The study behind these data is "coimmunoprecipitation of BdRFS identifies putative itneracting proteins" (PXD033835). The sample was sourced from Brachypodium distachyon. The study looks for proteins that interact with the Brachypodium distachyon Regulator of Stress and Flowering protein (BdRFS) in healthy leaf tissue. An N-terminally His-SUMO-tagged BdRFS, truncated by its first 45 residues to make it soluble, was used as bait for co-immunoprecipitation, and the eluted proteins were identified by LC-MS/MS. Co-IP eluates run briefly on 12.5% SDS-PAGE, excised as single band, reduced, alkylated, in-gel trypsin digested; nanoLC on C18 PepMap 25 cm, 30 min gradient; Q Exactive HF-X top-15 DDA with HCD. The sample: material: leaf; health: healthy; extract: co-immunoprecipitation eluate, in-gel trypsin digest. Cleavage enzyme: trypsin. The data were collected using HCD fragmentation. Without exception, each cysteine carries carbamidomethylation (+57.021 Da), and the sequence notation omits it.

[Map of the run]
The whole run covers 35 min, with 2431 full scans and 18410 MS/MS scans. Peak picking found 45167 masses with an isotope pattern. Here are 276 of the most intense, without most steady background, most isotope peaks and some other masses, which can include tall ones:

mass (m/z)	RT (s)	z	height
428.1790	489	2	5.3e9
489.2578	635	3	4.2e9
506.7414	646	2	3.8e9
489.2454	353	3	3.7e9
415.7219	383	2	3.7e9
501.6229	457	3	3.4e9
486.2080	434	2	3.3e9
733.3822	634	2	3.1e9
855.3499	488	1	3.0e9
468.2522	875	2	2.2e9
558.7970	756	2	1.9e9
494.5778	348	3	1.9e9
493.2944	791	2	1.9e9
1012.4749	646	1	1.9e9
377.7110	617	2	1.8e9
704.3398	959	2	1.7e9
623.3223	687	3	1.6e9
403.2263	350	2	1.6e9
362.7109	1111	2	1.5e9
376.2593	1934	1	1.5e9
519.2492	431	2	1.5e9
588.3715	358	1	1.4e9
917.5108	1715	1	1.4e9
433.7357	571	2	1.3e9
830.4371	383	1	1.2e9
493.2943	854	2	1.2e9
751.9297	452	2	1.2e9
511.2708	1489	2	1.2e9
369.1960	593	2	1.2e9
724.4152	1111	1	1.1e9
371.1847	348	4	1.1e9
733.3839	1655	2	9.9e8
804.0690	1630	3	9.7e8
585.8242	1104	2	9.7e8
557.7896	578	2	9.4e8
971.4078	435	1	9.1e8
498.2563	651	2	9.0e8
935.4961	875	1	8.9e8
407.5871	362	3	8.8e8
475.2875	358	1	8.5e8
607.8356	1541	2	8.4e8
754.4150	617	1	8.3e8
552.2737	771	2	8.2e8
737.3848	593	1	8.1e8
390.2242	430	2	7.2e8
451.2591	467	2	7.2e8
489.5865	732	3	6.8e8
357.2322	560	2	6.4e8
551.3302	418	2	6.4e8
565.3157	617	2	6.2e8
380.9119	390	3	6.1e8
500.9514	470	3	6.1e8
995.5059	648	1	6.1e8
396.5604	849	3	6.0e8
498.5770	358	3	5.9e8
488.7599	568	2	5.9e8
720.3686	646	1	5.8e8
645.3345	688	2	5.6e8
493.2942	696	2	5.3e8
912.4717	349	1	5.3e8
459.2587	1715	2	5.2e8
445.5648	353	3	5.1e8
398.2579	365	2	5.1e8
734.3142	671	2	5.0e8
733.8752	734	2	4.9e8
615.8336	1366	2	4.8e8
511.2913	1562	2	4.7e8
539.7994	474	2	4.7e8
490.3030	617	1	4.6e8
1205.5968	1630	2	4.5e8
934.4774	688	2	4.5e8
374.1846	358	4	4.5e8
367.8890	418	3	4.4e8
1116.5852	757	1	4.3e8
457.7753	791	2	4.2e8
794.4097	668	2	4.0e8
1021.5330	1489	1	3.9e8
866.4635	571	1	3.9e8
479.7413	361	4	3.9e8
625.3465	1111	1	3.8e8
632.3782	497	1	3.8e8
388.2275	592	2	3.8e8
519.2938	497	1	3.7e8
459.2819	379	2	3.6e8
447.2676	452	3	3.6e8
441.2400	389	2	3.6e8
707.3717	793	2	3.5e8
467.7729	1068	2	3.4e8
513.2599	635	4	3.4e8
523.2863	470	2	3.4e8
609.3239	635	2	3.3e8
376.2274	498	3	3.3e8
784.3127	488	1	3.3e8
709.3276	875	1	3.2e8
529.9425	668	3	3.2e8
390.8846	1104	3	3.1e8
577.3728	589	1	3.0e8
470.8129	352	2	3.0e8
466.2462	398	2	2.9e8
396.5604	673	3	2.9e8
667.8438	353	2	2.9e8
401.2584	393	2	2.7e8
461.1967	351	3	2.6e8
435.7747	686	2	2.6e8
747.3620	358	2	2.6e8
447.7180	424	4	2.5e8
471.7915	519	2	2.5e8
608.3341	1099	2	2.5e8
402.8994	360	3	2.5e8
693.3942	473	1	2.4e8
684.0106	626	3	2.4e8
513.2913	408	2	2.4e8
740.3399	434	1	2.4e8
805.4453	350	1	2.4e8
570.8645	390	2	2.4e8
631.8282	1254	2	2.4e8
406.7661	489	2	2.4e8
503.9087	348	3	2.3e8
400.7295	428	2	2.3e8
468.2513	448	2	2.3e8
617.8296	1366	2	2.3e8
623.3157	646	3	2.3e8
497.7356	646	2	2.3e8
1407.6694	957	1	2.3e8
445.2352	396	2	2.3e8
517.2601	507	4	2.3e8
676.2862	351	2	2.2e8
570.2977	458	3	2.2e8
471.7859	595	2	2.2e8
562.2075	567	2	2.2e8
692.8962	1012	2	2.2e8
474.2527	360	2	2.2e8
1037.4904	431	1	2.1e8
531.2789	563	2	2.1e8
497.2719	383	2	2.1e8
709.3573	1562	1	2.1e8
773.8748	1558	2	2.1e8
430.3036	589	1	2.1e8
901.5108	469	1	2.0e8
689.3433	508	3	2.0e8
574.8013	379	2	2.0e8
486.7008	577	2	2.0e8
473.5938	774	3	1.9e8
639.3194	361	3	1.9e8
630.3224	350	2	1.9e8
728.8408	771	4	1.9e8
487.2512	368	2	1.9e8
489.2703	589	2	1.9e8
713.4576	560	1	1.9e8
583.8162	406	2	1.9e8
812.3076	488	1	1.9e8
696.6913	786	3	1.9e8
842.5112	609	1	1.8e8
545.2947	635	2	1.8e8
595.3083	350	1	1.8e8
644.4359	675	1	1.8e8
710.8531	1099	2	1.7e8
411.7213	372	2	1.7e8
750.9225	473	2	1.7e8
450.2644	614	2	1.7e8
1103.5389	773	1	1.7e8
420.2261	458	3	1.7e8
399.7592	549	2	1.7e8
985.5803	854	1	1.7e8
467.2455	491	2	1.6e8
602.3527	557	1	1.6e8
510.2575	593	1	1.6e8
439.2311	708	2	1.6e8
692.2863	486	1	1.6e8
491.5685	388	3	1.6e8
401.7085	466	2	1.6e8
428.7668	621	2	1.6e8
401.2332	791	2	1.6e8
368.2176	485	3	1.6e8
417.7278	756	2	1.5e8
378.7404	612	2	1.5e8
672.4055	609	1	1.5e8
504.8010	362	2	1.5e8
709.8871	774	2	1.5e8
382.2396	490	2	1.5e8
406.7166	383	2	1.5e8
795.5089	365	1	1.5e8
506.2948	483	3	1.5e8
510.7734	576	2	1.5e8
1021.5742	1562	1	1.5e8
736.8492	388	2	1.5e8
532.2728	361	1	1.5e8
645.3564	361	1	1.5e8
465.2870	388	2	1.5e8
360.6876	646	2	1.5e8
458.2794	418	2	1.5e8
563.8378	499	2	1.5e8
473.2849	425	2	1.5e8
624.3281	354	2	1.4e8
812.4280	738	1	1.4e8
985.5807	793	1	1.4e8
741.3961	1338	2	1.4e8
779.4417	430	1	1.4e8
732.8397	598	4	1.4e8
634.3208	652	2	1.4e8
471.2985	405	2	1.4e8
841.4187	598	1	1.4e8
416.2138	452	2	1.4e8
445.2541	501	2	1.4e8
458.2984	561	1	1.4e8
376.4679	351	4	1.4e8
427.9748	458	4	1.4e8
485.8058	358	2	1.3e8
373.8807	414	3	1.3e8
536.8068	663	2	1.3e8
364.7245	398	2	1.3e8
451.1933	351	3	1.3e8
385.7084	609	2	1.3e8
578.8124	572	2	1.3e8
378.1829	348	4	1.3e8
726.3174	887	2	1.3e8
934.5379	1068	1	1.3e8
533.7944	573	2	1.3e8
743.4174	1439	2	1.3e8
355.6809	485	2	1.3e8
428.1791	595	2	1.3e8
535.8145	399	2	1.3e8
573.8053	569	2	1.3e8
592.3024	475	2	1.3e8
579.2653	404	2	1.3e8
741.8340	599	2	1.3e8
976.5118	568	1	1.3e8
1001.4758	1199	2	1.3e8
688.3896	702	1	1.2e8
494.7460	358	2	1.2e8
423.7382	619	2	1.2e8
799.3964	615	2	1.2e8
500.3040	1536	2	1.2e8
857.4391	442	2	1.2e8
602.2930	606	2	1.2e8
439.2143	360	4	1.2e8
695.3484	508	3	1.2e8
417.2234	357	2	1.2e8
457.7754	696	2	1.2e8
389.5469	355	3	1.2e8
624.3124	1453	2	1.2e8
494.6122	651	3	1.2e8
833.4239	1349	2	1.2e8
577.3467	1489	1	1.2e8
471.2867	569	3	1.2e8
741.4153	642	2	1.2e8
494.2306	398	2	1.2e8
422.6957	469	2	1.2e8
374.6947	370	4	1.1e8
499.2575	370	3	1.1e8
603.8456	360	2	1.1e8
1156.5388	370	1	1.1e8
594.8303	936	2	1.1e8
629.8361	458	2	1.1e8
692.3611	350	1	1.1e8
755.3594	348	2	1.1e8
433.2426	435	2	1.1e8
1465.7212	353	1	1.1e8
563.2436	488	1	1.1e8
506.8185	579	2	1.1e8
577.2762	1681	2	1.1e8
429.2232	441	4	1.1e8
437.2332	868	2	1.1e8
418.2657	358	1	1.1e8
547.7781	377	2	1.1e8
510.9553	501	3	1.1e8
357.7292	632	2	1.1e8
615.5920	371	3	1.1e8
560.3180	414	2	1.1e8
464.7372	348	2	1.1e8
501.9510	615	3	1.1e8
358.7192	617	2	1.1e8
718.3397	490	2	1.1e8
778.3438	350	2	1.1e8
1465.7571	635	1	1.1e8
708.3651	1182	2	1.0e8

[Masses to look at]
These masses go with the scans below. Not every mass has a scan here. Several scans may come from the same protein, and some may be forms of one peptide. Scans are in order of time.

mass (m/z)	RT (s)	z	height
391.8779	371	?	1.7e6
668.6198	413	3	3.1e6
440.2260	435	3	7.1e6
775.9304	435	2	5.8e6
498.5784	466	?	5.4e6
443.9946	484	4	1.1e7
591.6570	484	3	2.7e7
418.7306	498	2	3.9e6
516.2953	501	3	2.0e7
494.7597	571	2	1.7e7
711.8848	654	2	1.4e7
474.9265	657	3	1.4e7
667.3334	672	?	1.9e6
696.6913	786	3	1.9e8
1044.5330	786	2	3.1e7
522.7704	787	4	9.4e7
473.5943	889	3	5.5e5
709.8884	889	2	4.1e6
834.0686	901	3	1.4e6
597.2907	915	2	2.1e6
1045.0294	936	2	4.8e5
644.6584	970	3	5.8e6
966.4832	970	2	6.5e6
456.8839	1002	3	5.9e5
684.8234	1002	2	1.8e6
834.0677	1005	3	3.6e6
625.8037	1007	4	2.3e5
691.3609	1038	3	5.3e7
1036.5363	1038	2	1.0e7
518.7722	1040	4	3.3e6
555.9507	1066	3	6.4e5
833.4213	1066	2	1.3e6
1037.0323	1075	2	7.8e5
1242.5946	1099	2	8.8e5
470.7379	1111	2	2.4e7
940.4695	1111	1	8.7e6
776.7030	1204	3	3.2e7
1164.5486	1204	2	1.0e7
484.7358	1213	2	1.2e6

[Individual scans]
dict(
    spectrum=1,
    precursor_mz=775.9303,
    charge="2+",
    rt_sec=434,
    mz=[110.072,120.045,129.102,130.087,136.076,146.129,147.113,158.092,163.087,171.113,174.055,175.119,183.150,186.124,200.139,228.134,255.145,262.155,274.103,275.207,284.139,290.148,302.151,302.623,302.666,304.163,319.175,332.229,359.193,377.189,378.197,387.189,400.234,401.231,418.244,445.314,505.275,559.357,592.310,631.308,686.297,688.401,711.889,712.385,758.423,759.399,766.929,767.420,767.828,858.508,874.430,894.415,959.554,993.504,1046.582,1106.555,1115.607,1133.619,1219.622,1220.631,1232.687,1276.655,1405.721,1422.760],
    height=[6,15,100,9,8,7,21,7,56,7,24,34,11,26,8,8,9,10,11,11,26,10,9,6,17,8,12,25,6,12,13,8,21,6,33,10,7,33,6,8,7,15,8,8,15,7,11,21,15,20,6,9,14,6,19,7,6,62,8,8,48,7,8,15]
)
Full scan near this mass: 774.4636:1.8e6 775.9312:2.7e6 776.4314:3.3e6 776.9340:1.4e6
Fragment annotation:
147.113,y1 +K
275.207,y2 +K
332.229,y3 +G
445.314,y4 +I
559.357,y5 +N
688.401,y6 +E
858.508,y8 +GI
959.554,y9 +T
1046.582,y10 +S
1133.619,y11 +S
1232.687,y12 +V
1422.760,y13 +W[Trp->Kynurenin]
711.889,y13++
319.175,b2 +KW[Trp->Kynurenin]
418.244,b3 +V
505.275,b4 +S
592.310,b5 +S
1106.555,b10
1219.622,b11 +I
1276.655,b12 +G
129.102,y1-H2O
130.087,y1-NH3
1115.607,y11-H2O
1405.721,y13-NH3
302.151,b2-NH3
400.234,b3-H2O
766.929,precursor-H2O++
767.420,precursor-NH3++
171.113,GI internal
186.124,GK internal
200.139,NI-CO internal
228.134,NI internal
262.155,W[Trp->Kynurenin]V-CO internal
290.148,W[Trp->Kynurenin]V internal
359.193,STGI internal
712.385,y13++ isotope
1220.631,b11 isotope
Rank 1: KW[Trp->Kynurenin]VSSTGIENIGKK
How sure: fairly confident

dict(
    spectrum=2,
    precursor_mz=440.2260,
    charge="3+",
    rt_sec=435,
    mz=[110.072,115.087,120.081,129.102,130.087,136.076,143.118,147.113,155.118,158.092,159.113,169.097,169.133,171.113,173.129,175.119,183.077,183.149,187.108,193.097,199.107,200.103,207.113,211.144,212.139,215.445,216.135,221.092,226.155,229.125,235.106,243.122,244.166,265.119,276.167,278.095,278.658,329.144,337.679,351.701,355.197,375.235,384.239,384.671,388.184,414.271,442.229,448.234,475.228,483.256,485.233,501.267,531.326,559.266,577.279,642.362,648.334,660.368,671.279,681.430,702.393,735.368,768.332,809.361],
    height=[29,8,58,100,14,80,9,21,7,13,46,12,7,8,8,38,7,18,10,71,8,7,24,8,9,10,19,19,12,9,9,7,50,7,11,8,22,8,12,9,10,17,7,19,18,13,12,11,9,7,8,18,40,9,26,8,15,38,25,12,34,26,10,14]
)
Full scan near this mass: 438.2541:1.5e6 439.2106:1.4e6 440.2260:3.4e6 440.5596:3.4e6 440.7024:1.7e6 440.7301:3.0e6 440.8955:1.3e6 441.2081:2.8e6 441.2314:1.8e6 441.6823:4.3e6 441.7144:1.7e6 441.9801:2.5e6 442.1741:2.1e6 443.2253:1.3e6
Fragment annotation:
147.113,y1 +K
244.166,y2 +P
501.267,y4 +EQ
648.334,y5 +F
735.368,y6 +S
216.135,b2 +SK
388.184,b4 +DG
485.233,b5 +P
243.122,b5++
129.102,y1-H2O
130.087,y1-NH3
226.155,y2-H2O
355.197,y3-NH3
483.256,y4-H2O
199.107,b2-NH3
120.081,imm. F
Rank 1: SKDGPVSFEQPK
How sure: confident

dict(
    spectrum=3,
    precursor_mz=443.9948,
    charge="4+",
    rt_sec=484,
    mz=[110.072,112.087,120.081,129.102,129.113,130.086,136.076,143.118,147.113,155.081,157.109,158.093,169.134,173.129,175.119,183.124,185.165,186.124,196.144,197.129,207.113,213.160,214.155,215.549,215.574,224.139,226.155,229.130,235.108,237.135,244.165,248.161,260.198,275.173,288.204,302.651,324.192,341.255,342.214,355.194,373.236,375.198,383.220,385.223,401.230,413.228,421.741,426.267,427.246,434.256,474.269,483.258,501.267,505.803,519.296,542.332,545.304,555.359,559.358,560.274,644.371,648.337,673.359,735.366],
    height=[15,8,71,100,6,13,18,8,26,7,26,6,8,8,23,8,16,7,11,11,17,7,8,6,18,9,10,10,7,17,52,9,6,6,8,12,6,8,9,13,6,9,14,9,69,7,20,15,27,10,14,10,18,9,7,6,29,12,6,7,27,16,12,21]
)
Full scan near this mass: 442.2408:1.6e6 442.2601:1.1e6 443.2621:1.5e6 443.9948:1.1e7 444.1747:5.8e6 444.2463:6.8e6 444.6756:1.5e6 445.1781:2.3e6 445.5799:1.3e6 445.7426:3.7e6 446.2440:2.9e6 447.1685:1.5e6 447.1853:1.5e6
Relative to scan 2, this peptide measures about 454.29 Da heavier. Recurring here: that scan's y1, y2, y4, y5 and y6.
Fragment annotation:
147.113,y1 +K
244.165,y2 +P
501.267,y4 +EQ
648.337,y5 +F
735.366,y6 +S
341.255,b3 +KLV
542.332,b5 +NS
421.741,b8++ +KDG
129.102,y1-H2O
130.086,y1-NH3
226.155,y2-H2O
355.194,y3-NH3
483.258,y4-H2O
413.228,b8-NH3++
560.274,PVSFE internal
120.081,imm. F
Rank 1: KLVNSKDGPVSFEQPK
How sure: confident

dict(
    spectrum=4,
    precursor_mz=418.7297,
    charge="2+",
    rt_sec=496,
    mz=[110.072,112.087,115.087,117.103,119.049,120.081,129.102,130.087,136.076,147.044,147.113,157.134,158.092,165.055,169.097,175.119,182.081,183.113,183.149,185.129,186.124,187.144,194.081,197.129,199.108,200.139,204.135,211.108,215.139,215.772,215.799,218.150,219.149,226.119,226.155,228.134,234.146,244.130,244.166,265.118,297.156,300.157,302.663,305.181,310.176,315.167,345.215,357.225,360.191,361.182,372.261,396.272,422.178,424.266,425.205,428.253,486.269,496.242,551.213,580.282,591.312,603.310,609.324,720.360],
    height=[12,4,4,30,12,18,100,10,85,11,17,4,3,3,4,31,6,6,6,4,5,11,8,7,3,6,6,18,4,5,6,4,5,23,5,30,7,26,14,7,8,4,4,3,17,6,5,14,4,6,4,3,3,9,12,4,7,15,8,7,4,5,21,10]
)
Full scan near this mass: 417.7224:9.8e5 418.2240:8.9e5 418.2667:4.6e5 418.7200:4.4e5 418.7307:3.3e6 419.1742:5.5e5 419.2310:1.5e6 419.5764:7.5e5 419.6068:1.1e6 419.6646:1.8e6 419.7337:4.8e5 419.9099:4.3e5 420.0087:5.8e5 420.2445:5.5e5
Fragment annotation:
182.081,y1 +Y
310.176,y2 +K
425.205,y3 +D
496.242,y4 +A
609.324,y5 +L
228.134,b2 +VQ
591.312,y5-H2O
720.360,y6-NH3
360.191,y6-H2O++
211.108,b2-NH3
200.139,a2
300.157,LAD internal
315.167,ADK internal
428.253,LADK internal
136.076,imm. Y
Rank 1: VQLADKY
How sure: confident

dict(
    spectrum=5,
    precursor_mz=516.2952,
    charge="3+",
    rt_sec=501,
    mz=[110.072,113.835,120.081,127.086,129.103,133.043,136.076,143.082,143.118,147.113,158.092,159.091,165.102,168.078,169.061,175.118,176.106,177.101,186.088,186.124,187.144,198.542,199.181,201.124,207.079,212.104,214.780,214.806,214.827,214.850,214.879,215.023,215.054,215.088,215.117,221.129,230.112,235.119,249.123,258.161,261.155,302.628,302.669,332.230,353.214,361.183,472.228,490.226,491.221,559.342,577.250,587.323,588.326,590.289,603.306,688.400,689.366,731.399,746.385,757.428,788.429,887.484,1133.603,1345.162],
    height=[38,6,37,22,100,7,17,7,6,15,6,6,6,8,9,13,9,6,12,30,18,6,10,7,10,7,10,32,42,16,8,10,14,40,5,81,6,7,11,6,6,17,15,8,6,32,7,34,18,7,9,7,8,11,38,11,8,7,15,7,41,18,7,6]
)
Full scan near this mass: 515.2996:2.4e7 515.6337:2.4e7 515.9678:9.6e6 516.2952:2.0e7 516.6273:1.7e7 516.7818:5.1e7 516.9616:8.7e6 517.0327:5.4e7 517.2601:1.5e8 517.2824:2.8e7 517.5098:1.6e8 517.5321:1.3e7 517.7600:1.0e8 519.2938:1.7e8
Against scan 1, this peptide measures about 3.98 Da lighter. The peaks in common include that scan's y1, y3, y6 and y11. Shifted by that mass: that scan's b5 to 588.326.
Fragment annotation:
147.113,y1 +K
332.230,y3 +GK
688.400,y6 +ENI
1133.603,y11
158.092,b2++ +KW
588.326,b5 +VSS
689.366,b6 +T
746.385,b7 +G
129.103,y1-H2O
159.091,imm. W
Rank 1: KWVSSTGIENIGKK
How sure: leaning

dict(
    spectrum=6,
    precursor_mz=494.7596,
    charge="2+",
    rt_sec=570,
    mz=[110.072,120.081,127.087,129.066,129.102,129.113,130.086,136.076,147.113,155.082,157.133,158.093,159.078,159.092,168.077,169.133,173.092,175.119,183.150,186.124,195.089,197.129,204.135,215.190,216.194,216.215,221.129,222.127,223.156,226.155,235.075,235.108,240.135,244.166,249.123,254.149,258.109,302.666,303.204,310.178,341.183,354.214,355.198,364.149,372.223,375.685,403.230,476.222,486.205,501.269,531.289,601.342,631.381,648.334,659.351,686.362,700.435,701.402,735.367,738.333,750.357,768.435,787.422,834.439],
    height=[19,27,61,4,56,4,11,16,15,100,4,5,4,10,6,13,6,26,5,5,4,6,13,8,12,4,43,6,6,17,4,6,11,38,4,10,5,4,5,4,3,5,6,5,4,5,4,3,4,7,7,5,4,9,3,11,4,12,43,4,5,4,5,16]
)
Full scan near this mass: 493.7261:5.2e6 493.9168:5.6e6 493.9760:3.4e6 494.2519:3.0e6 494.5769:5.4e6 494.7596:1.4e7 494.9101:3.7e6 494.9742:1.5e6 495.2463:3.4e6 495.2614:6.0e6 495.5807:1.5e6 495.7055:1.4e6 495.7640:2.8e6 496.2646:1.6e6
Compared with scan 2, this peptide measures about 330.15 Da lighter. Shared peaks include that scan's y1, y2, y4, y5 and y6. Moved by the same mass: that scan's b5 to 155.082 (b2 here).
Fragment annotation:
147.113,y1 +K
244.166,y2 +P
372.223,y3 +Q
501.269,y4 +E
648.334,y5 +F
735.367,y6 +S
834.439,y7 +V
155.082,b2 +GP
254.149,b3 +V
341.183,b4 +S
129.102,y1-H2O
130.086,y1-NH3
354.214,y3-H2O
355.198,y3-NH3
127.087,a2
226.155,a3
169.133,PV-CO internal
197.129,PV internal
235.108,SF internal
258.109,EQ internal
364.149,SFE internal
120.081,imm. F
Rank 1: GPVSFEQPK
How sure: confident

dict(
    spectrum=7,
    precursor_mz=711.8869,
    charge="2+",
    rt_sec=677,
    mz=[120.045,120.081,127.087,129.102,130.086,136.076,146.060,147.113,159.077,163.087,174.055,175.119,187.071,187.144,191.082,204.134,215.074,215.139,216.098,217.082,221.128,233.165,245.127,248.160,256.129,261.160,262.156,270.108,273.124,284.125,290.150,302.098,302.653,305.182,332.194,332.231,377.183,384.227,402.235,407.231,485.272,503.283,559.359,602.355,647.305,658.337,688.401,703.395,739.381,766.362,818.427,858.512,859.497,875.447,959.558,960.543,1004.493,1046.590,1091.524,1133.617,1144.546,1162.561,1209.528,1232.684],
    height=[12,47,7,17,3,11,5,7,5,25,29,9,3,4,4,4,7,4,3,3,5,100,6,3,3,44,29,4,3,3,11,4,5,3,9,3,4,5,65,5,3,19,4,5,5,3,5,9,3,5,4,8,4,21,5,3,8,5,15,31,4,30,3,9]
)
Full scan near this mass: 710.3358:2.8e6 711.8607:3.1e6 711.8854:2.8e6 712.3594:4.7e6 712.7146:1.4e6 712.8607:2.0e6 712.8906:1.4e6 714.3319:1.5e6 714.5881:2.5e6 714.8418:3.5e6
Relative to scan 1, the neutral mass is about 128.09 Da lighter. The peaks in common include scan 1's y3, y5, y6, y8, y9, y10, y11 and y12. Shifted by that mass: scan 1's b3 to 290.150 (b2 here), b4 to 377.183 (b3 here), b11 to 1091.524 (b10 here).
Fragment annotation:
147.113,y1 +K
332.231,y3 +GK
559.359,y5 +NI
688.401,y6 +E
858.512,y8 +GI
959.558,y9 +T
1046.590,y10 +S
1133.617,y11 +S
1232.684,y12 +V
290.150,b2 +W[Trp->Kynurenin]V
377.183,b3 +S
1091.524,b10
129.102,y1-H2O
130.086,y1-NH3
163.087,a1
262.156,a2
Rank 1: W[Trp->Kynurenin]VSSTGIENIGKK
How sure: fairly confident

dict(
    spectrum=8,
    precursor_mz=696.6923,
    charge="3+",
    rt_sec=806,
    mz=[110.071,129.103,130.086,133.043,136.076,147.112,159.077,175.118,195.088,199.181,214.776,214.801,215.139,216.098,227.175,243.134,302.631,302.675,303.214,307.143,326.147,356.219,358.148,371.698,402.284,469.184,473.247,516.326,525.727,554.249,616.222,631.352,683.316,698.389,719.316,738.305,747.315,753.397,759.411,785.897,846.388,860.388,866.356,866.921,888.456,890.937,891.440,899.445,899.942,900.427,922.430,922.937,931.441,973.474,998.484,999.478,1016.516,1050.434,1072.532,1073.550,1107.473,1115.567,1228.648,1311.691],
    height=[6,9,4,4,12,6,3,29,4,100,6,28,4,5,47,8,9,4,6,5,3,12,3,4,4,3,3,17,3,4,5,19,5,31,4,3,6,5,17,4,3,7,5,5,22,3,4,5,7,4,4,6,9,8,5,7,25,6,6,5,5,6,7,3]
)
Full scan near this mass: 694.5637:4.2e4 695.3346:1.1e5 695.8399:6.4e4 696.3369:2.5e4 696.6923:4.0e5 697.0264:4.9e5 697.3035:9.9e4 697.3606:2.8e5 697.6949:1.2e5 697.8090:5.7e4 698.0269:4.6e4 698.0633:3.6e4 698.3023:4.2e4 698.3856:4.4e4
Fragment annotation:
175.118,y1 +R
303.214,y2 +K
402.284,y3 +V
516.326,y4 +N
631.352,y5 +D
759.411,y6 +Q
888.456,y7 +E
1016.516,y8 +Q
1115.567,y9 +V
1228.648,y10 +L
866.921,y14++
931.441,y15++ +E
227.175,b2 +LL
356.219,b3 +E
860.388,b7
973.474,b8 +L
1072.532,b9 +V
371.698,y6-NH3++
998.484,y8-H2O
999.478,y8-NH3
899.445,y15-CH4SO++
922.430,y15-H2O++
922.937,y15-NH3++
199.181,a2
195.088,GH internal
215.139,LE-CO internal
243.134,LE internal
110.071,imm. H
136.076,imm. Y
899.942,y15-CH4SO++ isotope
Rank 1: LLEYGHM[Oxidation]LVQEQDNVKR
How sure: confident

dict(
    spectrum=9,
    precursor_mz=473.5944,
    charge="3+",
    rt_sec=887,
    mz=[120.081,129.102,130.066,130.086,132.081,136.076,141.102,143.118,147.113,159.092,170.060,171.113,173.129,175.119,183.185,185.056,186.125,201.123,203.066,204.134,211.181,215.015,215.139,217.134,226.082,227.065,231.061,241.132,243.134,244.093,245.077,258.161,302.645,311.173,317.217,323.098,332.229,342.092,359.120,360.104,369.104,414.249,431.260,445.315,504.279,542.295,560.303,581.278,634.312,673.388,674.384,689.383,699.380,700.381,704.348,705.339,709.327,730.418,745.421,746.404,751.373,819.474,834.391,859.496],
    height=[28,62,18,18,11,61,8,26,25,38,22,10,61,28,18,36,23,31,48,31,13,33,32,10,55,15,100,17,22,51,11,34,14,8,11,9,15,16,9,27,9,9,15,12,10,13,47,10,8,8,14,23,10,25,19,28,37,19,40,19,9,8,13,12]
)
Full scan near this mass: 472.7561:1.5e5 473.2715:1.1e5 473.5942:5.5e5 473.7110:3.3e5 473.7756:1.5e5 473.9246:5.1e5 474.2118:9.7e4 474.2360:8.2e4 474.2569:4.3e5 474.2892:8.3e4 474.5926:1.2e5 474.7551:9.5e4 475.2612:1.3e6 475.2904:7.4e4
Fragment annotation:
147.113,y1 +K
204.134,y2 +G
317.217,y3 +I
431.260,y4 +N
560.303,y5 +E
673.388,y6 +I
414.249,b3 +KWV
129.102,y1-H2O
130.086,y1-NH3
186.125,y2-H2O
542.295,y5-H2O
159.092,imm. W
Rank 1: KWVSSTGIENIGK
How sure: confident

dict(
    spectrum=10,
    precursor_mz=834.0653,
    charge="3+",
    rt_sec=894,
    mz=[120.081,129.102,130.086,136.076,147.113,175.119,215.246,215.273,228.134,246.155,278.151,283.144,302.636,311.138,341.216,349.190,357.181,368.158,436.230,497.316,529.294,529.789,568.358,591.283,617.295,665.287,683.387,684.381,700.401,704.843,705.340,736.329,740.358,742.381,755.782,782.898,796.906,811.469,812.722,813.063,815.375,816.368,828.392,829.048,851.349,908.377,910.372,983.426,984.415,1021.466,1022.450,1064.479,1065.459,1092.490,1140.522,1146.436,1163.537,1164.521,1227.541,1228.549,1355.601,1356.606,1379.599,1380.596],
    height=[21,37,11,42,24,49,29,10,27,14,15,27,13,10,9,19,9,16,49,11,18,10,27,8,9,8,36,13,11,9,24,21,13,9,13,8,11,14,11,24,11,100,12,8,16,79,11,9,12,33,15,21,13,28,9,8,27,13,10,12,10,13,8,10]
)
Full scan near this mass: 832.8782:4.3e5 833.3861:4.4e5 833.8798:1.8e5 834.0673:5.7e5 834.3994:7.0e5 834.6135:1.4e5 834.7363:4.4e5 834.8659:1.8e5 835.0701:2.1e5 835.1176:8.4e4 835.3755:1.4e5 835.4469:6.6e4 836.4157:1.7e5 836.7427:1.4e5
Fragment annotation:
147.113,y1 +K
278.151,y2 +M
349.190,y3 +A
665.287,y6 +NSD
736.329,y7 +A
851.349,y8 +D
908.377,y9 +G
1021.466,y10 +L
1092.490,y11 +A
1163.537,y12 +A
1379.599,y14 +SE
497.316,b4
568.358,b5 +A
683.387,b6 +D
811.469,b7 +K
704.843,b12++
740.358,b13++ +A
796.906,b14++ +L
129.102,y1-H2O
130.086,y1-NH3
120.081,b2-NH3++
812.722,precursor-CH4SO+++
828.392,precursor-NH3+++
341.216,VQL internal
136.076,imm. Y
813.063,precursor-CH4SO+++ isotope
1380.596,y14 isotope
Rank 1: RVQLADKYM[Oxidation]SEAALGDANSDAMK
How sure: confident

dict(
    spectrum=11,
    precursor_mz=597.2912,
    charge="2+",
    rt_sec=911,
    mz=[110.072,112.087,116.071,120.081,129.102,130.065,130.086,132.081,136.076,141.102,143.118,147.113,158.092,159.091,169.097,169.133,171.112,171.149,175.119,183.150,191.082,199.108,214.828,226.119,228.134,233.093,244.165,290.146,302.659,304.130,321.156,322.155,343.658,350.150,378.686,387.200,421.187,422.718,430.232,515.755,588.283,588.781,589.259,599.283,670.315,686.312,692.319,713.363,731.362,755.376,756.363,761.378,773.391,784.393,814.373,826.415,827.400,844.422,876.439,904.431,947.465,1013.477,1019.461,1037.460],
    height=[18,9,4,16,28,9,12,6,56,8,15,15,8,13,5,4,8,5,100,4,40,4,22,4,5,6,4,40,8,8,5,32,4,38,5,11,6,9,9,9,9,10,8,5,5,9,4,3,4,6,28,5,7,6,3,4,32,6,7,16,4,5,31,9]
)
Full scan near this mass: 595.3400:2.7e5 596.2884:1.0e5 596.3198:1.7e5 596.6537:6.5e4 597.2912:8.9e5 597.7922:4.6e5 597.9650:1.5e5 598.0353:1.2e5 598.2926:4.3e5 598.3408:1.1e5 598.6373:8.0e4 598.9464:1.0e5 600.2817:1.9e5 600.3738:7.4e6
Fragment annotation:
175.119,y1 +R
290.146,y2 +D
773.391,y6
387.200,y6++
844.422,y7 +A
422.718,y7++
515.755,y8++ +W
350.150,b2 +YW
421.187,b3 +A
904.431,b7
1019.461,b8 +D
158.092,y1-NH3
755.376,y6-H2O
756.363,y6-NH3
378.686,y6-NH3++
826.415,y7-H2O
827.400,y7-NH3
1013.477,y8-NH3
322.155,a2
876.439,a7
588.283,precursor-H2O++
588.781,precursor-NH3++
141.102,AP-CO internal
169.097,AP internal
171.112,PT-CO internal
199.108,PT internal
599.283,PTRED internal
112.087,imm. R-NH3
136.076,imm. Y
159.091,imm. W
Rank 1: YWAPTREDR
How sure: confident

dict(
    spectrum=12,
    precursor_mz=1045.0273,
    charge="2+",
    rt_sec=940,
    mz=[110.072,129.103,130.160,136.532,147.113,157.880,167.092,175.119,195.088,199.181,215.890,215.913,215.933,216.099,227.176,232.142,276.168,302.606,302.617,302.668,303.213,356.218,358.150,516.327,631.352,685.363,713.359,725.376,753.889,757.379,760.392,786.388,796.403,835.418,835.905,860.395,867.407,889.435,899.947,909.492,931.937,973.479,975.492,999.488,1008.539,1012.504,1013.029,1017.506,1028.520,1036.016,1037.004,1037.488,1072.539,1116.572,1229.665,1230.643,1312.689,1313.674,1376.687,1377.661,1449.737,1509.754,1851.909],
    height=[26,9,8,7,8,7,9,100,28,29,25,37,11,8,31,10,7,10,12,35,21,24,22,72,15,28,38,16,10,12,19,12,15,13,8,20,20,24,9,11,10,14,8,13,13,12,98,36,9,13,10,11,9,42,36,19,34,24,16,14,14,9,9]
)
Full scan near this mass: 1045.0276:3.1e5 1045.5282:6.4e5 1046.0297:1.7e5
Compared with scan 8, this peptide measures about 0.98 Da heavier. Recurring here: scan 8's b3, b7, b8, b9, y1, y2, y4 and y5. Shifted by that mass, divided by the ion's charge: that scan's y6 to 760.392, y7 to 889.435, y8 to 1017.506, y9 to 1116.572, y14++ to 867.407.
Fragment annotation:
175.119,y1 +R
303.213,y2 +K
516.327,y4 +NV
631.352,y5 +D
760.392,y6 +Q[Deamidated]
889.435,y7 +E
1017.506,y8 +Q
1116.572,y9 +V
1229.665,y10 +L
1376.687,y11 +M[Oxidation]
757.379,y12++ +H
867.407,y14++ +YG
931.937,y15++ +E
227.176,b2 +LL
356.218,b3 +E
713.359,b6 +YGH
860.395,b7 +M[Oxidation]
973.479,b8 +L
1072.539,b9 +V
999.488,y8-H2O
1312.689,y11-CH4SO
1449.737,y12-CH4SO
725.376,y12-CH4SO++
835.418,y14-CH4SO++
199.181,a2
685.363,a6
1036.016,precursor-H2O++
167.092,GH-CO internal
195.088,GH internal
358.150,YGH internal
110.072,imm. H
Rank 1: LLEYGHM[Oxidation]LVQEQ[Deamidated]DNVKR
How sure: confident

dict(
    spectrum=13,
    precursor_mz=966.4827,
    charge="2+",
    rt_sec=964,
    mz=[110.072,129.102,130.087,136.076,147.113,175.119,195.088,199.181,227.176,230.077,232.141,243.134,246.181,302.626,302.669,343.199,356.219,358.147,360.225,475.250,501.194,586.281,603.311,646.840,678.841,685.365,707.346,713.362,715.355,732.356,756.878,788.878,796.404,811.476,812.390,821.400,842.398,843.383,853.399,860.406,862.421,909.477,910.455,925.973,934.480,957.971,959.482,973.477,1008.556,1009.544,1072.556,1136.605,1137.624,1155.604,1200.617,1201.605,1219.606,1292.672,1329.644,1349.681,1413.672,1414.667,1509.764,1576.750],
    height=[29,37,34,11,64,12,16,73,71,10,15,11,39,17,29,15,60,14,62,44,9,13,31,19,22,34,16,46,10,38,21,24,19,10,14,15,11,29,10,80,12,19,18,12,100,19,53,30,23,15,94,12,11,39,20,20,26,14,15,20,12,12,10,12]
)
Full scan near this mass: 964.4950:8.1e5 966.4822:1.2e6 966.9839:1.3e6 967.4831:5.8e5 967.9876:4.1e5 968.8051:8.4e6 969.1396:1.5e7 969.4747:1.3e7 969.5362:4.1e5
Against scan 8, this peptide measures about 156.10 Da lighter. Recurring here: that scan's b2, b3, b7, b8 and b9. Moved by the same mass: that scan's y2 to 147.113 (y1 here), y3 to 246.181 (y2 here), y4 to 360.225 (y3 here), y5 to 475.250 (y4 here), y6 to 603.311 (y5 here).
Fragment annotation:
147.113,y1 +K
246.181,y2 +V
360.225,y3 +N
475.250,y4 +D
603.311,y5 +Q
732.356,y6 +E
959.482,y8 +VQ
1219.606,y10 +M[Oxidation]L
678.841,y11++ +H
1413.672,y12 +G
707.346,y12++
1576.750,y13 +Y
788.878,y13++
853.399,y14++ +E
227.176,b2 +LL
356.219,b3 +E
713.362,b6 +YGH
860.406,b7 +M[Oxidation]
973.477,b8 +L
1072.556,b9 +V
1200.617,b10 +Q
1329.644,b11 +E
129.102,y1-H2O
130.087,y1-NH3
343.199,y3-NH3
586.281,y5-NH3
843.383,y7-NH3
1155.604,y10-CH4SO
1201.605,y10-H2O
1349.681,y12-CH4SO
756.878,y13-CH4SO++
821.400,y14-CH4SO++
796.404,b7-CH4SO
842.398,b7-H2O
1008.556,b9-CH4SO
1136.605,b10-CH4SO
199.181,a2
685.365,a6
934.480,precursor-CH4SO++
957.971,precursor-NH3++
195.088,GH internal
230.077,DN internal
243.134,LE internal
501.194,QEQD internal
110.072,imm. H
136.076,imm. Y
1414.667,y12 isotope
Rank 1: LLEYGHM[Oxidation]LVQEQDNVK
How sure: confident

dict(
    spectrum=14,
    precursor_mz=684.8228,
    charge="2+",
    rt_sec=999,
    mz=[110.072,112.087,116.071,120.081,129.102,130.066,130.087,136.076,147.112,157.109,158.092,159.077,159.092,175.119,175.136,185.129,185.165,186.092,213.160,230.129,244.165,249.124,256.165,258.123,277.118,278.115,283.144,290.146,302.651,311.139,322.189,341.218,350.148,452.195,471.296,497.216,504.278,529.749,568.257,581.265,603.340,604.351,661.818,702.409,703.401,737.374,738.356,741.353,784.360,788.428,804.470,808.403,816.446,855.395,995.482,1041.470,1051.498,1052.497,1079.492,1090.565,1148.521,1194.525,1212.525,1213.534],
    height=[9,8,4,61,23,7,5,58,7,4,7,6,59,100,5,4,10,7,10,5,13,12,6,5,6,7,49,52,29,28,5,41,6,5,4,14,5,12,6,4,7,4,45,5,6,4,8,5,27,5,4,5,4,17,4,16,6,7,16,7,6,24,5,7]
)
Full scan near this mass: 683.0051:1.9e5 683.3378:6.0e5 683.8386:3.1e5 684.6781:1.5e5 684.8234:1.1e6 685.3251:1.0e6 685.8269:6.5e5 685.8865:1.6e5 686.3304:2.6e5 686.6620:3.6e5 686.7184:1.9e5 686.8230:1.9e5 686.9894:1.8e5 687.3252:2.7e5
Compared with scan 11, the neutral mass is about 175.06 Da heavier. The peaks in common include that scan's y1 and y2. Shifted by that mass: scan 11's b7 to 1079.492 (b8 here), b8 to 1194.525 (b9 here).
Fragment annotation:
175.119,y1 +R
290.146,y2 +D
529.749,y8++
311.139,b2 +FY
497.216,b3 +W
568.257,b4 +A
1079.492,b8
1194.525,b9 +D
157.109,y1-H2O
158.092,y1-NH3
784.360,y6-NH3
855.395,y7-NH3
1041.470,y8-NH3
283.144,a2
1051.498,a8
230.129,WA-CO internal
258.123,WA internal
350.148,YW internal
112.087,imm. R-NH3
120.081,imm. F
136.076,imm. Y
159.092,imm. W
1052.497,a8 isotope
Rank 1: FYWAPT[Formyl]REDR
How sure: fairly confident

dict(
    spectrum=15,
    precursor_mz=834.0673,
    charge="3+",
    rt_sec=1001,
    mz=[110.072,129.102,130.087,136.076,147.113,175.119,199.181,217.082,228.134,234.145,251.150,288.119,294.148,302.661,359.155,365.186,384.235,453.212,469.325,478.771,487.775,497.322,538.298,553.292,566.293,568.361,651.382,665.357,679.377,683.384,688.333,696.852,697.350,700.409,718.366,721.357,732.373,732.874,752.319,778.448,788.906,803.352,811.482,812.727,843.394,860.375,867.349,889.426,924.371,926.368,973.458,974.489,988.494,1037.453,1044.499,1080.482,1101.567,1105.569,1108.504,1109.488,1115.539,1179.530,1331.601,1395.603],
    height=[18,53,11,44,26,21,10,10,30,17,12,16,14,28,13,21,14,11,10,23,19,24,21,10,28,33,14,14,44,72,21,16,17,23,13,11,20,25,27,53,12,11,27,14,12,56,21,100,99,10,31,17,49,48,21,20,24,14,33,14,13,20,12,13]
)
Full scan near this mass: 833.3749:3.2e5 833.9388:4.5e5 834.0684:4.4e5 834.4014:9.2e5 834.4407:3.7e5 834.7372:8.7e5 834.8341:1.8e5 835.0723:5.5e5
The same precursor as scan 10, but 2 min later. A modification may sit on another residue here, which would move the fragments between the two sites. Recurring here: that scan's b4, b5, b6, b7 and y1.
Fragment annotation:
147.113,y1 +K
294.148,y2 +M[Oxidation]
365.186,y3 +A
752.319,y7
867.349,y8 +D
924.371,y9 +G
1037.453,y10 +L
1108.504,y11 +A
1179.530,y12 +A
1395.603,y14 +SE
384.235,b3 +RVQ
497.322,b4 +L
568.361,b5 +A
683.384,b6 +D
811.482,b7 +K
487.775,b8++ +Y
1105.569,b9 +M
553.292,b9++
696.852,b12++ +SEA
732.373,b13++ +A
788.906,b14++ +L
129.102,y1-H2O
130.087,y1-NH3
803.352,y8-CH4SO
860.375,y9-CH4SO
973.458,y10-CH4SO
1044.499,y11-CH4SO
1115.539,y12-CH4SO
1331.601,y14-CH4SO
478.771,b8-H2O++
688.333,b12-NH3++
469.325,a4
812.727,precursor-CH4SO+++
217.082,SE internal
228.134,VQ internal
288.119,SEA internal
359.155,SEAA internal
136.076,imm. Y
697.350,b12++ isotope
732.874,b13++ isotope
Rank 1: RVQLADKYMSEAALGDANSDAM[Oxidation]K
How sure: confident

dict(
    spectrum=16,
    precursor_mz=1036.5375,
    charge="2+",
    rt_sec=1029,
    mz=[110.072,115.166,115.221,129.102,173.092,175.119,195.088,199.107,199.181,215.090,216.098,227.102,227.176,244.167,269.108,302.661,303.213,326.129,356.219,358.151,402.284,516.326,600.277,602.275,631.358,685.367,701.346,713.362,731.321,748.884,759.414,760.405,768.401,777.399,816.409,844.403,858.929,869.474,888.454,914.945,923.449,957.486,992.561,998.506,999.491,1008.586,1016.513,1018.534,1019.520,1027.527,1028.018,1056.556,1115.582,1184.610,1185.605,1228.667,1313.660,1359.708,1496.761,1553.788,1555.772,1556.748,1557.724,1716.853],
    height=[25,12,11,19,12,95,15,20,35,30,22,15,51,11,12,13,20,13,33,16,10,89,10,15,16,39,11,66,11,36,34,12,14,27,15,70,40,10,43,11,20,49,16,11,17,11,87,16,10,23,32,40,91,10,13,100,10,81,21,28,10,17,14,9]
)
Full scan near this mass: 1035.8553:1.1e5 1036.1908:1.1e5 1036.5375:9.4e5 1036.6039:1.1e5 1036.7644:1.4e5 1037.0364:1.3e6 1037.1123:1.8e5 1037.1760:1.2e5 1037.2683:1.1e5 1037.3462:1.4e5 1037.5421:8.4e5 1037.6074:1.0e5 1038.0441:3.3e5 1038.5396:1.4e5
Compared with scan 8, this peptide measures about 15.99 Da lighter. Recurring here: scan 8's y3, y4, y5, y6, y7, y8, y9 and y10. Moved by the same mass, divided by the ion's charge: scan 8's b7 to 844.403, b8 to 957.486, b9 to 1056.556, y14++ to 858.929, y15++ to 923.449.
Fragment annotation:
175.119,y1 +R
303.213,y2 +K
402.284,y3 +V
516.326,y4 +N
631.358,y5 +D
759.414,y6 +Q
888.454,y7 +E
1016.513,y8 +Q
1115.582,y9 +V
1228.667,y10 +L
1359.708,y11 +M
1496.761,y12 +H
748.884,y12++
1553.788,y13 +G
777.399,y13++
1716.853,y14 +Y
858.929,y14++
923.449,y15++ +E
227.176,b2 +LL
356.219,b3 +E
713.362,b6 +YGH
844.403,b7 +M
957.486,b8 +L
1056.556,b9 +V
1184.610,b10 +Q
1313.660,b11 +E
1556.748,b13 +QD
998.506,y8-H2O
999.491,y8-NH3
914.945,y15-NH3++
199.181,a2
685.367,a6
816.409,a7
1027.527,precursor-H2O++
1028.018,precursor-NH3++
195.088,GH internal
269.108,HM internal
326.129,GHM internal
358.151,YGH internal
110.072,imm. H
1185.605,b10 isotope
Rank 1: LLEYGHMLVQEQDNVKR
How sure: confident

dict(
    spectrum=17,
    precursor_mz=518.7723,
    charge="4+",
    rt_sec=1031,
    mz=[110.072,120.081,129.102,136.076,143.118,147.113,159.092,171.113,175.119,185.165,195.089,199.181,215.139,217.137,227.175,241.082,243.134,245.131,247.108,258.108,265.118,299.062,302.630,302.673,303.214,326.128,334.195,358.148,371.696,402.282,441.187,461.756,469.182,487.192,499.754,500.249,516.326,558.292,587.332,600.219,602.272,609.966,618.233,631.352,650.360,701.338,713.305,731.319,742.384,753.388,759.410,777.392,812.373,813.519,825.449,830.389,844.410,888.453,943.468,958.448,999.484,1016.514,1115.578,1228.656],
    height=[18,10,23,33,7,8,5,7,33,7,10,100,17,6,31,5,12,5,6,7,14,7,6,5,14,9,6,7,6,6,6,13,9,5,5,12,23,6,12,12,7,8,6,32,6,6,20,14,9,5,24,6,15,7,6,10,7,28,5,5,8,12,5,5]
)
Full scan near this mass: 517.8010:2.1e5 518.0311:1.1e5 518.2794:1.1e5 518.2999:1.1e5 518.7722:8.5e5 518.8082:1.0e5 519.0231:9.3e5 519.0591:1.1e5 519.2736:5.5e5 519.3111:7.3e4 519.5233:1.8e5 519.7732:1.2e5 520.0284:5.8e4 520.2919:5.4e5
The same neutral mass as scan 16, in a different charge state and at about the same time. The peaks in common include that scan's y4, y5, y6, y7, y8, y9, y10 and y13++.
Fragment annotation:
175.119,y1 +R
303.214,y2 +K
402.282,y3 +V
516.326,y4 +N
631.352,y5 +D
759.410,y6 +Q
888.453,y7 +E
1016.514,y8 +Q
1115.578,y9 +V
558.292,y9++
1228.656,y10 +L
777.392,y13++ +GHM
227.175,b2 +LL
742.384,y6-NH3
371.696,y6-NH3++
999.484,y8-NH3
499.754,y8-H2O++
500.249,y8-NH3++
199.181,a2
195.089,GH internal
215.139,LE-CO internal
217.137,ML-CO internal
243.134,LE internal
245.131,ML internal
258.108,QE internal
326.128,GHM internal
358.148,YGH internal
487.192,EYGH internal
110.072,imm. H
136.076,imm. Y
Rank 1: LLEYGHMLVQEQDNVKR
How sure: confident

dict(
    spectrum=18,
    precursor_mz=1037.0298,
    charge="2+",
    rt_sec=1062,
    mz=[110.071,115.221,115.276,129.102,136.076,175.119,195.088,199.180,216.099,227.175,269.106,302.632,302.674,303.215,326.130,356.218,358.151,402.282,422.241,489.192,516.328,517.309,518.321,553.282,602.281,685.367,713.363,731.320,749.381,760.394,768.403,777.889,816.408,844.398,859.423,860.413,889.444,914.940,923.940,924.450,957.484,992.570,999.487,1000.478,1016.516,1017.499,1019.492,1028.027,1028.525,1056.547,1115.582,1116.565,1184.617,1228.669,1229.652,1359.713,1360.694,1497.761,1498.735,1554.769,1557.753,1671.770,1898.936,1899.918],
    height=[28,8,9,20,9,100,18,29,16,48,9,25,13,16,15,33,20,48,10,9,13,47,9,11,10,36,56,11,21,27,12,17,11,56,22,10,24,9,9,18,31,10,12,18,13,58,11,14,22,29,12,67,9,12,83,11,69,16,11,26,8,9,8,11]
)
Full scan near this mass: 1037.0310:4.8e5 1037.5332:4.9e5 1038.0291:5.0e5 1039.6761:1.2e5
Relative to scan 16, the neutral mass is about 0.98 Da heavier. Recurring here: that scan's b6, b7, b8, b9, b10, y1, y2 and y3. Moved by the same mass: that scan's y4 to 517.309, y6 to 760.394, y7 to 889.444, y8 to 1017.499, y9 to 1116.565.
Fragment annotation:
175.119,y1 +R
303.215,y2 +K
402.282,y3 +V
517.309,y4 +N[Deamidated]
760.394,y6 +QD
889.444,y7 +E
1017.499,y8 +Q
1116.565,y9 +V
1229.652,y10 +L
1360.694,y11 +M
1497.761,y12 +H
749.381,y12++
1554.769,y13 +G
777.889,y13++
859.423,y14++ +Y
923.940,y15++ +E
227.175,b2 +LL
356.218,b3 +E
713.363,b6 +YGH
844.398,b7 +M
957.484,b8 +L
1056.547,b9 +V
1184.617,b10 +Q
1671.770,b14
1898.936,b16 +VK
999.487,y8-H2O
1000.478,y8-NH3
914.940,y15-H2O++
199.180,a2
685.367,a6
816.408,a7
1028.027,precursor-H2O++
1028.525,precursor-NH3++
195.088,GH internal
269.106,HM internal
326.130,GHM internal
358.151,YGH internal
489.192,YGHM internal
110.071,imm. H
136.076,imm. Y
Rank 1: LLEYGHMLVQEQDN[Deamidated]VKR
How sure: confident

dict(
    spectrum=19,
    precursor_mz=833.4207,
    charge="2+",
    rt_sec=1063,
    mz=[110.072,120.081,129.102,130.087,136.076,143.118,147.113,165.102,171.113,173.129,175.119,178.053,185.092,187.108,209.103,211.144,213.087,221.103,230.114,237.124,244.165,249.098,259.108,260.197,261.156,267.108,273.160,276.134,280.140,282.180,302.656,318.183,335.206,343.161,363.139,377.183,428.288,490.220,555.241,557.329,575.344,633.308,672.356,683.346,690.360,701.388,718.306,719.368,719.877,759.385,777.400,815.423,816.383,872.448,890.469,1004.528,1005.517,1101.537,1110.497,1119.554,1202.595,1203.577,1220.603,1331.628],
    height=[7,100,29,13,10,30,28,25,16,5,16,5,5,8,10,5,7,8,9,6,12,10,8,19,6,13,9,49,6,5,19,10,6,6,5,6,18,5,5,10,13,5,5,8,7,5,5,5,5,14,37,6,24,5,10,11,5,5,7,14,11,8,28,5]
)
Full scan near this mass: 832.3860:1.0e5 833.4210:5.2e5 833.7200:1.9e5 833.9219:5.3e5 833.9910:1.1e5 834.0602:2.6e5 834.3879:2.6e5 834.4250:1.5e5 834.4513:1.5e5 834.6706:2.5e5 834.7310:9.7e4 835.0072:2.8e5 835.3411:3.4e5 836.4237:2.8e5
Fragment annotation:
147.113,y1 +K
260.197,y2 +I
575.344,y5 +ESV
690.360,y6 +D
777.400,y7 +S
1004.528,y9 +NI
1119.554,y10 +D
1220.603,y11 +T
171.113,b2 +GI
318.183,b3 +F
129.102,y1-H2O
130.087,y1-NH3
428.288,y4-H2O
557.329,y5-H2O
672.356,y6-H2O
759.385,y7-H2O
1101.537,y10-H2O
1202.595,y11-H2O
1203.577,y11-NH3
1331.628,y12-NH3
143.118,a2
187.108,SV internal
230.114,QT internal
276.134,FQ internal
343.161,DNI internal
377.183,FQT internal
120.081,imm. F
Rank 1: GIFQTDNISDESVIK
How sure: confident

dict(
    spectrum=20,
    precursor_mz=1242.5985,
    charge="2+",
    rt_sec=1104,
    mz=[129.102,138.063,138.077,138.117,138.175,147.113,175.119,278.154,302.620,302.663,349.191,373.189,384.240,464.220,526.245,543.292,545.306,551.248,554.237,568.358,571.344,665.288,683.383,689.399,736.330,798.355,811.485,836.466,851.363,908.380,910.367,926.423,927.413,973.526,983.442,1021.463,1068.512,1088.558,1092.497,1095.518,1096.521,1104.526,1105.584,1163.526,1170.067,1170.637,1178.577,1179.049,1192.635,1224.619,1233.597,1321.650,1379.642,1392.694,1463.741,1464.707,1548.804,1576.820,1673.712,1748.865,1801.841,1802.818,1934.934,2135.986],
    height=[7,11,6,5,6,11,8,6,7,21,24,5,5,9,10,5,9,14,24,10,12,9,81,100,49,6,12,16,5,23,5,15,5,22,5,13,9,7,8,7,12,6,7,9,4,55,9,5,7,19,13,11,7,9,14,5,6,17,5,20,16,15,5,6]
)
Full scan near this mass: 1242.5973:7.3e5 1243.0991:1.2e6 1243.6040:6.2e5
Compared with scan 10, this peptide measures about 15.99 Da lighter. Shared peaks include that scan's y3, y6, y7, y8, y9, y10, y11 and y12.
Fragment annotation:
147.113,y1 +K
278.154,y2 +M
349.191,y3 +A
464.220,y4 +D
551.248,y5 +S
665.288,y6 +N
736.330,y7 +A
851.363,y8 +D
908.380,y9 +G
1021.463,y10 +L
1092.497,y11 +A
1163.526,y12 +A
1673.712,y16
1801.841,y17 +K
384.240,b3 +RVQ
568.358,b5 +LA
683.383,b6 +D
811.485,b7 +K
1105.584,b9 +YM
1192.635,b10 +S
1321.650,b11 +E
1392.694,b12 +A
1463.741,b13 +A
1576.820,b14 +L
1748.865,b16 +GD
2135.986,b20
1068.512,b20++
129.102,y1-H2O
1088.558,b9-NH3
1095.518,b21-NH3++
1233.597,precursor-H2O++
Rank 1: RVQLADKYMSEAALGDANSDAMK
How sure: confident

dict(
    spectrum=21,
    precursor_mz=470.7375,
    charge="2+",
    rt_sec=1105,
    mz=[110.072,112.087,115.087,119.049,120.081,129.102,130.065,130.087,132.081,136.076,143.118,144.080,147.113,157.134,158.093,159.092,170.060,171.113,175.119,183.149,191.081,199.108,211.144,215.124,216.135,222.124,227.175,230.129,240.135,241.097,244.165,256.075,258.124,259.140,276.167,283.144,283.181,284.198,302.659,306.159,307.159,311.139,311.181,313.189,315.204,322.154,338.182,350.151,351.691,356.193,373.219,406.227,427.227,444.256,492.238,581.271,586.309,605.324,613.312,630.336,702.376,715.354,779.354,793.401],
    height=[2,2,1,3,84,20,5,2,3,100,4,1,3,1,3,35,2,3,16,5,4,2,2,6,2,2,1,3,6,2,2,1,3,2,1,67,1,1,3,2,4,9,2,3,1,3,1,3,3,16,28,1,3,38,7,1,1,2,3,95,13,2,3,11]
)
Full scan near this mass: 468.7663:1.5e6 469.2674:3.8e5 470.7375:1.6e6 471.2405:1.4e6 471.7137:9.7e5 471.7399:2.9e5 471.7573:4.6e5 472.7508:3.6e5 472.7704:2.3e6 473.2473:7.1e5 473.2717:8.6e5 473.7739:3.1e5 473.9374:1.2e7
Fragment annotation:
175.119,y1 +R
276.167,y2 +T
373.219,y3 +P
444.256,y4 +A
630.336,y5 +W
793.401,y6 +Y
311.139,b2 +FY
158.093,y1-NH3
259.140,y2-NH3
356.193,y3-NH3
427.227,y4-NH3
613.312,y5-NH3
307.159,y5-NH3++
283.144,a2
171.113,PT-CO internal
199.108,PT internal
230.129,WA-CO internal
258.124,WA internal
322.154,YW-CO internal
350.151,YW internal
112.087,imm. R-NH3
120.081,imm. F
136.076,imm. Y
159.092,imm. W
Rank 1: FYWAPTR
How sure: confident

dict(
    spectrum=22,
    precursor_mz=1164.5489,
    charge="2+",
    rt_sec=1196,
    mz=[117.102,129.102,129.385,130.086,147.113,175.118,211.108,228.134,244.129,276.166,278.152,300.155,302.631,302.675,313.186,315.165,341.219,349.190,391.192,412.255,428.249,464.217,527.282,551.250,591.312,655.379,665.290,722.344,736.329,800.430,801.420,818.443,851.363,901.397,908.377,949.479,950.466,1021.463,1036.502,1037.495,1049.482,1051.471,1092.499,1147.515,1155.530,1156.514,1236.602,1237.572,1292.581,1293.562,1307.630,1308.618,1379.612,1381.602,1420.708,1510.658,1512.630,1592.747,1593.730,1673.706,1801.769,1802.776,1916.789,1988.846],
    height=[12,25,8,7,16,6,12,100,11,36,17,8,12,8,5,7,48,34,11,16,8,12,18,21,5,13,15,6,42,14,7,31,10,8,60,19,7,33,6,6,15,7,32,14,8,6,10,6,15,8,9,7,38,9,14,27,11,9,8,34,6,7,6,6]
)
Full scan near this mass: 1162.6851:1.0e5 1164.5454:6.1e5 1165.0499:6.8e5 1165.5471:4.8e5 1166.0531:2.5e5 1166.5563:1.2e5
Against scan 20, the neutral mass is about 156.10 Da lighter. Shared peaks include scan 20's y5, y6, y7, y8, y9, y10, y11 and y16. Shifted by that mass: that scan's b3 to 228.134 (b2 here), b5 to 412.255 (b4 here), b6 to 527.282 (b5 here), b7 to 655.379 (b6 here), b9 to 949.479 (b8 here).
Fragment annotation:
147.113,y1 +K
278.152,y2 +M
349.190,y3 +A
464.217,y4 +D
551.250,y5 +S
665.290,y6 +N
736.329,y7 +A
851.363,y8 +D
908.377,y9 +G
1021.463,y10 +L
1092.499,y11 +A
1292.581,y13 +EA
1379.612,y14 +S
1510.658,y15 +M
1673.706,y16 +Y
228.134,b2 +VQ
341.219,b3 +L
412.255,b4 +A
527.282,b5 +D
655.379,b6 +K
818.443,b7 +Y
949.479,b8 +M
1036.502,b9 +S
1236.602,b11 +EA
1307.630,b12 +A
1420.708,b13 +L
1592.747,b15 +GD
129.102,y1-H2O
130.086,y1-NH3
211.108,b2-NH3
800.430,b7-H2O
801.420,b7-NH3
1155.530,precursor-H2O++
244.129,DK internal
300.155,LAD internal
313.186,QLA internal
315.165,ADK internal
428.249,LADK internal
Rank 1: VQLADKYMSEAALGDANSDAMK
How sure: confident

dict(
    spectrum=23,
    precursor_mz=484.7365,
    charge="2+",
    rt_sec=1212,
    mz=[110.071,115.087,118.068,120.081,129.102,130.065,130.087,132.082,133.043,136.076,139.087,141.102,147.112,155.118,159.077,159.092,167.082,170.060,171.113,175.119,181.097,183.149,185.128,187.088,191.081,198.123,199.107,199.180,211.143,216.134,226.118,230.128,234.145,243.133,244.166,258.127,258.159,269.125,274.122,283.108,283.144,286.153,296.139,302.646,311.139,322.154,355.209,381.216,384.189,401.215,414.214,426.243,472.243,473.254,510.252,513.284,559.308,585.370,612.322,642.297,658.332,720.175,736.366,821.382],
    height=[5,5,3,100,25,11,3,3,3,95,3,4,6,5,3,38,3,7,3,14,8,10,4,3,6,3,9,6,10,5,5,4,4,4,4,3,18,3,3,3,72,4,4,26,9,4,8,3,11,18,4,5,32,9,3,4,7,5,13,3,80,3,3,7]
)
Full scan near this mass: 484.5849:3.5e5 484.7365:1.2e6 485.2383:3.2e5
Compared with scan 21, this peptide measures about 28.00 Da heavier. The peaks in common include that scan's b2 and y1. Shifted by that mass: that scan's y3 to 401.215, y4 to 472.243, y5 to 658.332, y6 to 821.382.
Fragment annotation:
175.119,y1 +R
401.215,y3 +PT[Formyl]
472.243,y4 +A
658.332,y5 +W
821.382,y6 +Y
311.139,b2 +FY
286.153,y2-H2O
384.189,y3-NH3
283.144,a2
120.081,imm. F
136.076,imm. Y
159.092,imm. W
Rank 1: FYWAPT[Formyl]R
How sure: fairly confident

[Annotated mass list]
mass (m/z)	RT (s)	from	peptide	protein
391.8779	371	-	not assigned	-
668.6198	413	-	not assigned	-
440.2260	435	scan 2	SKDGPVSFEQPK	Ribulose bisphosphate carboxylase/oxygenase activase, chloroplastic (I1IJ15)
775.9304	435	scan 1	KW[Trp->Kynurenin]VSSTGIENIGKK	Ribulose bisphosphate carboxylase/oxygenase activase, chloroplastic (I1IJ15)
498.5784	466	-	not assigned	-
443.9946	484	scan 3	KLVNSKDGPVSFEQPK	Ribulose bisphosphate carboxylase/oxygenase activase, chloroplastic (I1IJ15)
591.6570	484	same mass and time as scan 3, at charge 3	KLVNSKDGPVSFEQPK	Ribulose bisphosphate carboxylase/oxygenase activase, chloroplastic (I1IJ15)
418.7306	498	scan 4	VQLADKY	Ribulose bisphosphate carboxylase/oxygenase activase, chloroplastic (I1IJ15)
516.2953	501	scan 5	KWVSSTGIENIGKK (uncertain)	Ribulose bisphosphate carboxylase/oxygenase activase, chloroplastic (I1IJ15), if the peptide is right
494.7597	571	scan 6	GPVSFEQPK	Ribulose bisphosphate carboxylase/oxygenase activase, chloroplastic (I1IJ15)
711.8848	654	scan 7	W[Trp->Kynurenin]VSSTGIENIGKK	Ribulose bisphosphate carboxylase/oxygenase activase, chloroplastic (I1IJ15)
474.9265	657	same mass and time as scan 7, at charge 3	W[Trp->Kynurenin]VSSTGIENIGKK	Ribulose bisphosphate carboxylase/oxygenase activase, chloroplastic (I1IJ15)
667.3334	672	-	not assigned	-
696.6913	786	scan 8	LLEYGHM[Oxidation]LVQEQDNVKR	Ribulose bisphosphate carboxylase/oxygenase activase, chloroplastic (I1IJ15)
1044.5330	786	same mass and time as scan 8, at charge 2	LLEYGHM[Oxidation]LVQEQDNVKR	Ribulose bisphosphate carboxylase/oxygenase activase, chloroplastic (I1IJ15)
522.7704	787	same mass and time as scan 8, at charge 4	LLEYGHM[Oxidation]LVQEQDNVKR	Ribulose bisphosphate carboxylase/oxygenase activase, chloroplastic (I1IJ15)
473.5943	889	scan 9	KWVSSTGIENIGK	Ribulose bisphosphate carboxylase/oxygenase activase, chloroplastic (I1IJ15)
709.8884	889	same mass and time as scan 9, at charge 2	KWVSSTGIENIGK	Ribulose bisphosphate carboxylase/oxygenase activase, chloroplastic (I1IJ15)
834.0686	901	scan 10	RVQLADKYM[Oxidation]SEAALGDANSDAMK	Ribulose bisphosphate carboxylase/oxygenase activase, chloroplastic (I1IJ15)
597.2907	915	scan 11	YWAPTREDR	Ribulose bisphosphate carboxylase/oxygenase activase, chloroplastic (I1IJ15)
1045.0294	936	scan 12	LLEYGHM[Oxidation]LVQEQ[Deamidated]DNVKR	Ribulose bisphosphate carboxylase/oxygenase activase, chloroplastic (I1IJ15)
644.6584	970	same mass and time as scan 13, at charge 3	LLEYGHM[Oxidation]LVQEQDNVK	Ribulose bisphosphate carboxylase/oxygenase activase, chloroplastic (I1IJ15)
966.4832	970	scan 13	LLEYGHM[Oxidation]LVQEQDNVK	Ribulose bisphosphate carboxylase/oxygenase activase, chloroplastic (I1IJ15)
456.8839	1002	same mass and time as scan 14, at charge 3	FYWAPT[Formyl]REDR	Ribulose bisphosphate carboxylase/oxygenase activase, chloroplastic (I1IJ15)
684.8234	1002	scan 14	FYWAPT[Formyl]REDR	Ribulose bisphosphate carboxylase/oxygenase activase, chloroplastic (I1IJ15)
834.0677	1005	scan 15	RVQLADKYMSEAALGDANSDAM[Oxidation]K	Ribulose bisphosphate carboxylase/oxygenase activase, chloroplastic (I1IJ15)
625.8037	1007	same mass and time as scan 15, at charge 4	RVQLADKYMSEAALGDANSDAM[Oxidation]K	Ribulose bisphosphate carboxylase/oxygenase activase, chloroplastic (I1IJ15)
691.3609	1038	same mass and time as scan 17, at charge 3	LLEYGHMLVQEQDNVKR	Ribulose bisphosphate carboxylase/oxygenase activase, chloroplastic (I1IJ15)
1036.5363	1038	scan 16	LLEYGHMLVQEQDNVKR	Ribulose bisphosphate carboxylase/oxygenase activase, chloroplastic (I1IJ15)
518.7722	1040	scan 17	LLEYGHMLVQEQDNVKR	Ribulose bisphosphate carboxylase/oxygenase activase, chloroplastic (I1IJ15)
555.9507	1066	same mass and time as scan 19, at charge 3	GIFQTDNISDESVIK	Ribulose bisphosphate carboxylase/oxygenase activase, chloroplastic (I1IJ15)
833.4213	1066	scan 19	GIFQTDNISDESVIK	Ribulose bisphosphate carboxylase/oxygenase activase, chloroplastic (I1IJ15)
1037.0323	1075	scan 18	LLEYGHMLVQEQDN[Deamidated]VKR	Ribulose bisphosphate carboxylase/oxygenase activase, chloroplastic (I1IJ15)
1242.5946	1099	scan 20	RVQLADKYMSEAALGDANSDAMK	Ribulose bisphosphate carboxylase/oxygenase activase, chloroplastic (I1IJ15)
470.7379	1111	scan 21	FYWAPTR	Ribulose bisphosphate carboxylase/oxygenase activase, chloroplastic (I1IJ15)
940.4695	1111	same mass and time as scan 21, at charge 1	FYWAPTR	Ribulose bisphosphate carboxylase/oxygenase activase, chloroplastic (I1IJ15)
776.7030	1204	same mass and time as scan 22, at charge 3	VQLADKYMSEAALGDANSDAMK	Ribulose bisphosphate carboxylase/oxygenase activase, chloroplastic (I1IJ15)
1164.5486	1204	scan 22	VQLADKYMSEAALGDANSDAMK	Ribulose bisphosphate carboxylase/oxygenase activase, chloroplastic (I1IJ15)
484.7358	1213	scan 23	FYWAPT[Formyl]R	Ribulose bisphosphate carboxylase/oxygenase activase, chloroplastic (I1IJ15)

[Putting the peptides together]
- Scans 1, 2, 3, 4, 6, 7, 8, 9, 10, 11, 12, 13, 14, 15, 16, 17, 18, 19, 20, 21, 22 and 23: 15 peptides of Ribulose bisphosphate carboxylase/oxygenase activase, chloroplastic (LOC100836073, I1IJ15). These scans cover residues 294-303, 309-323, 350-378 and 384-422 of its 465 residues. Scan 5 may belong here too.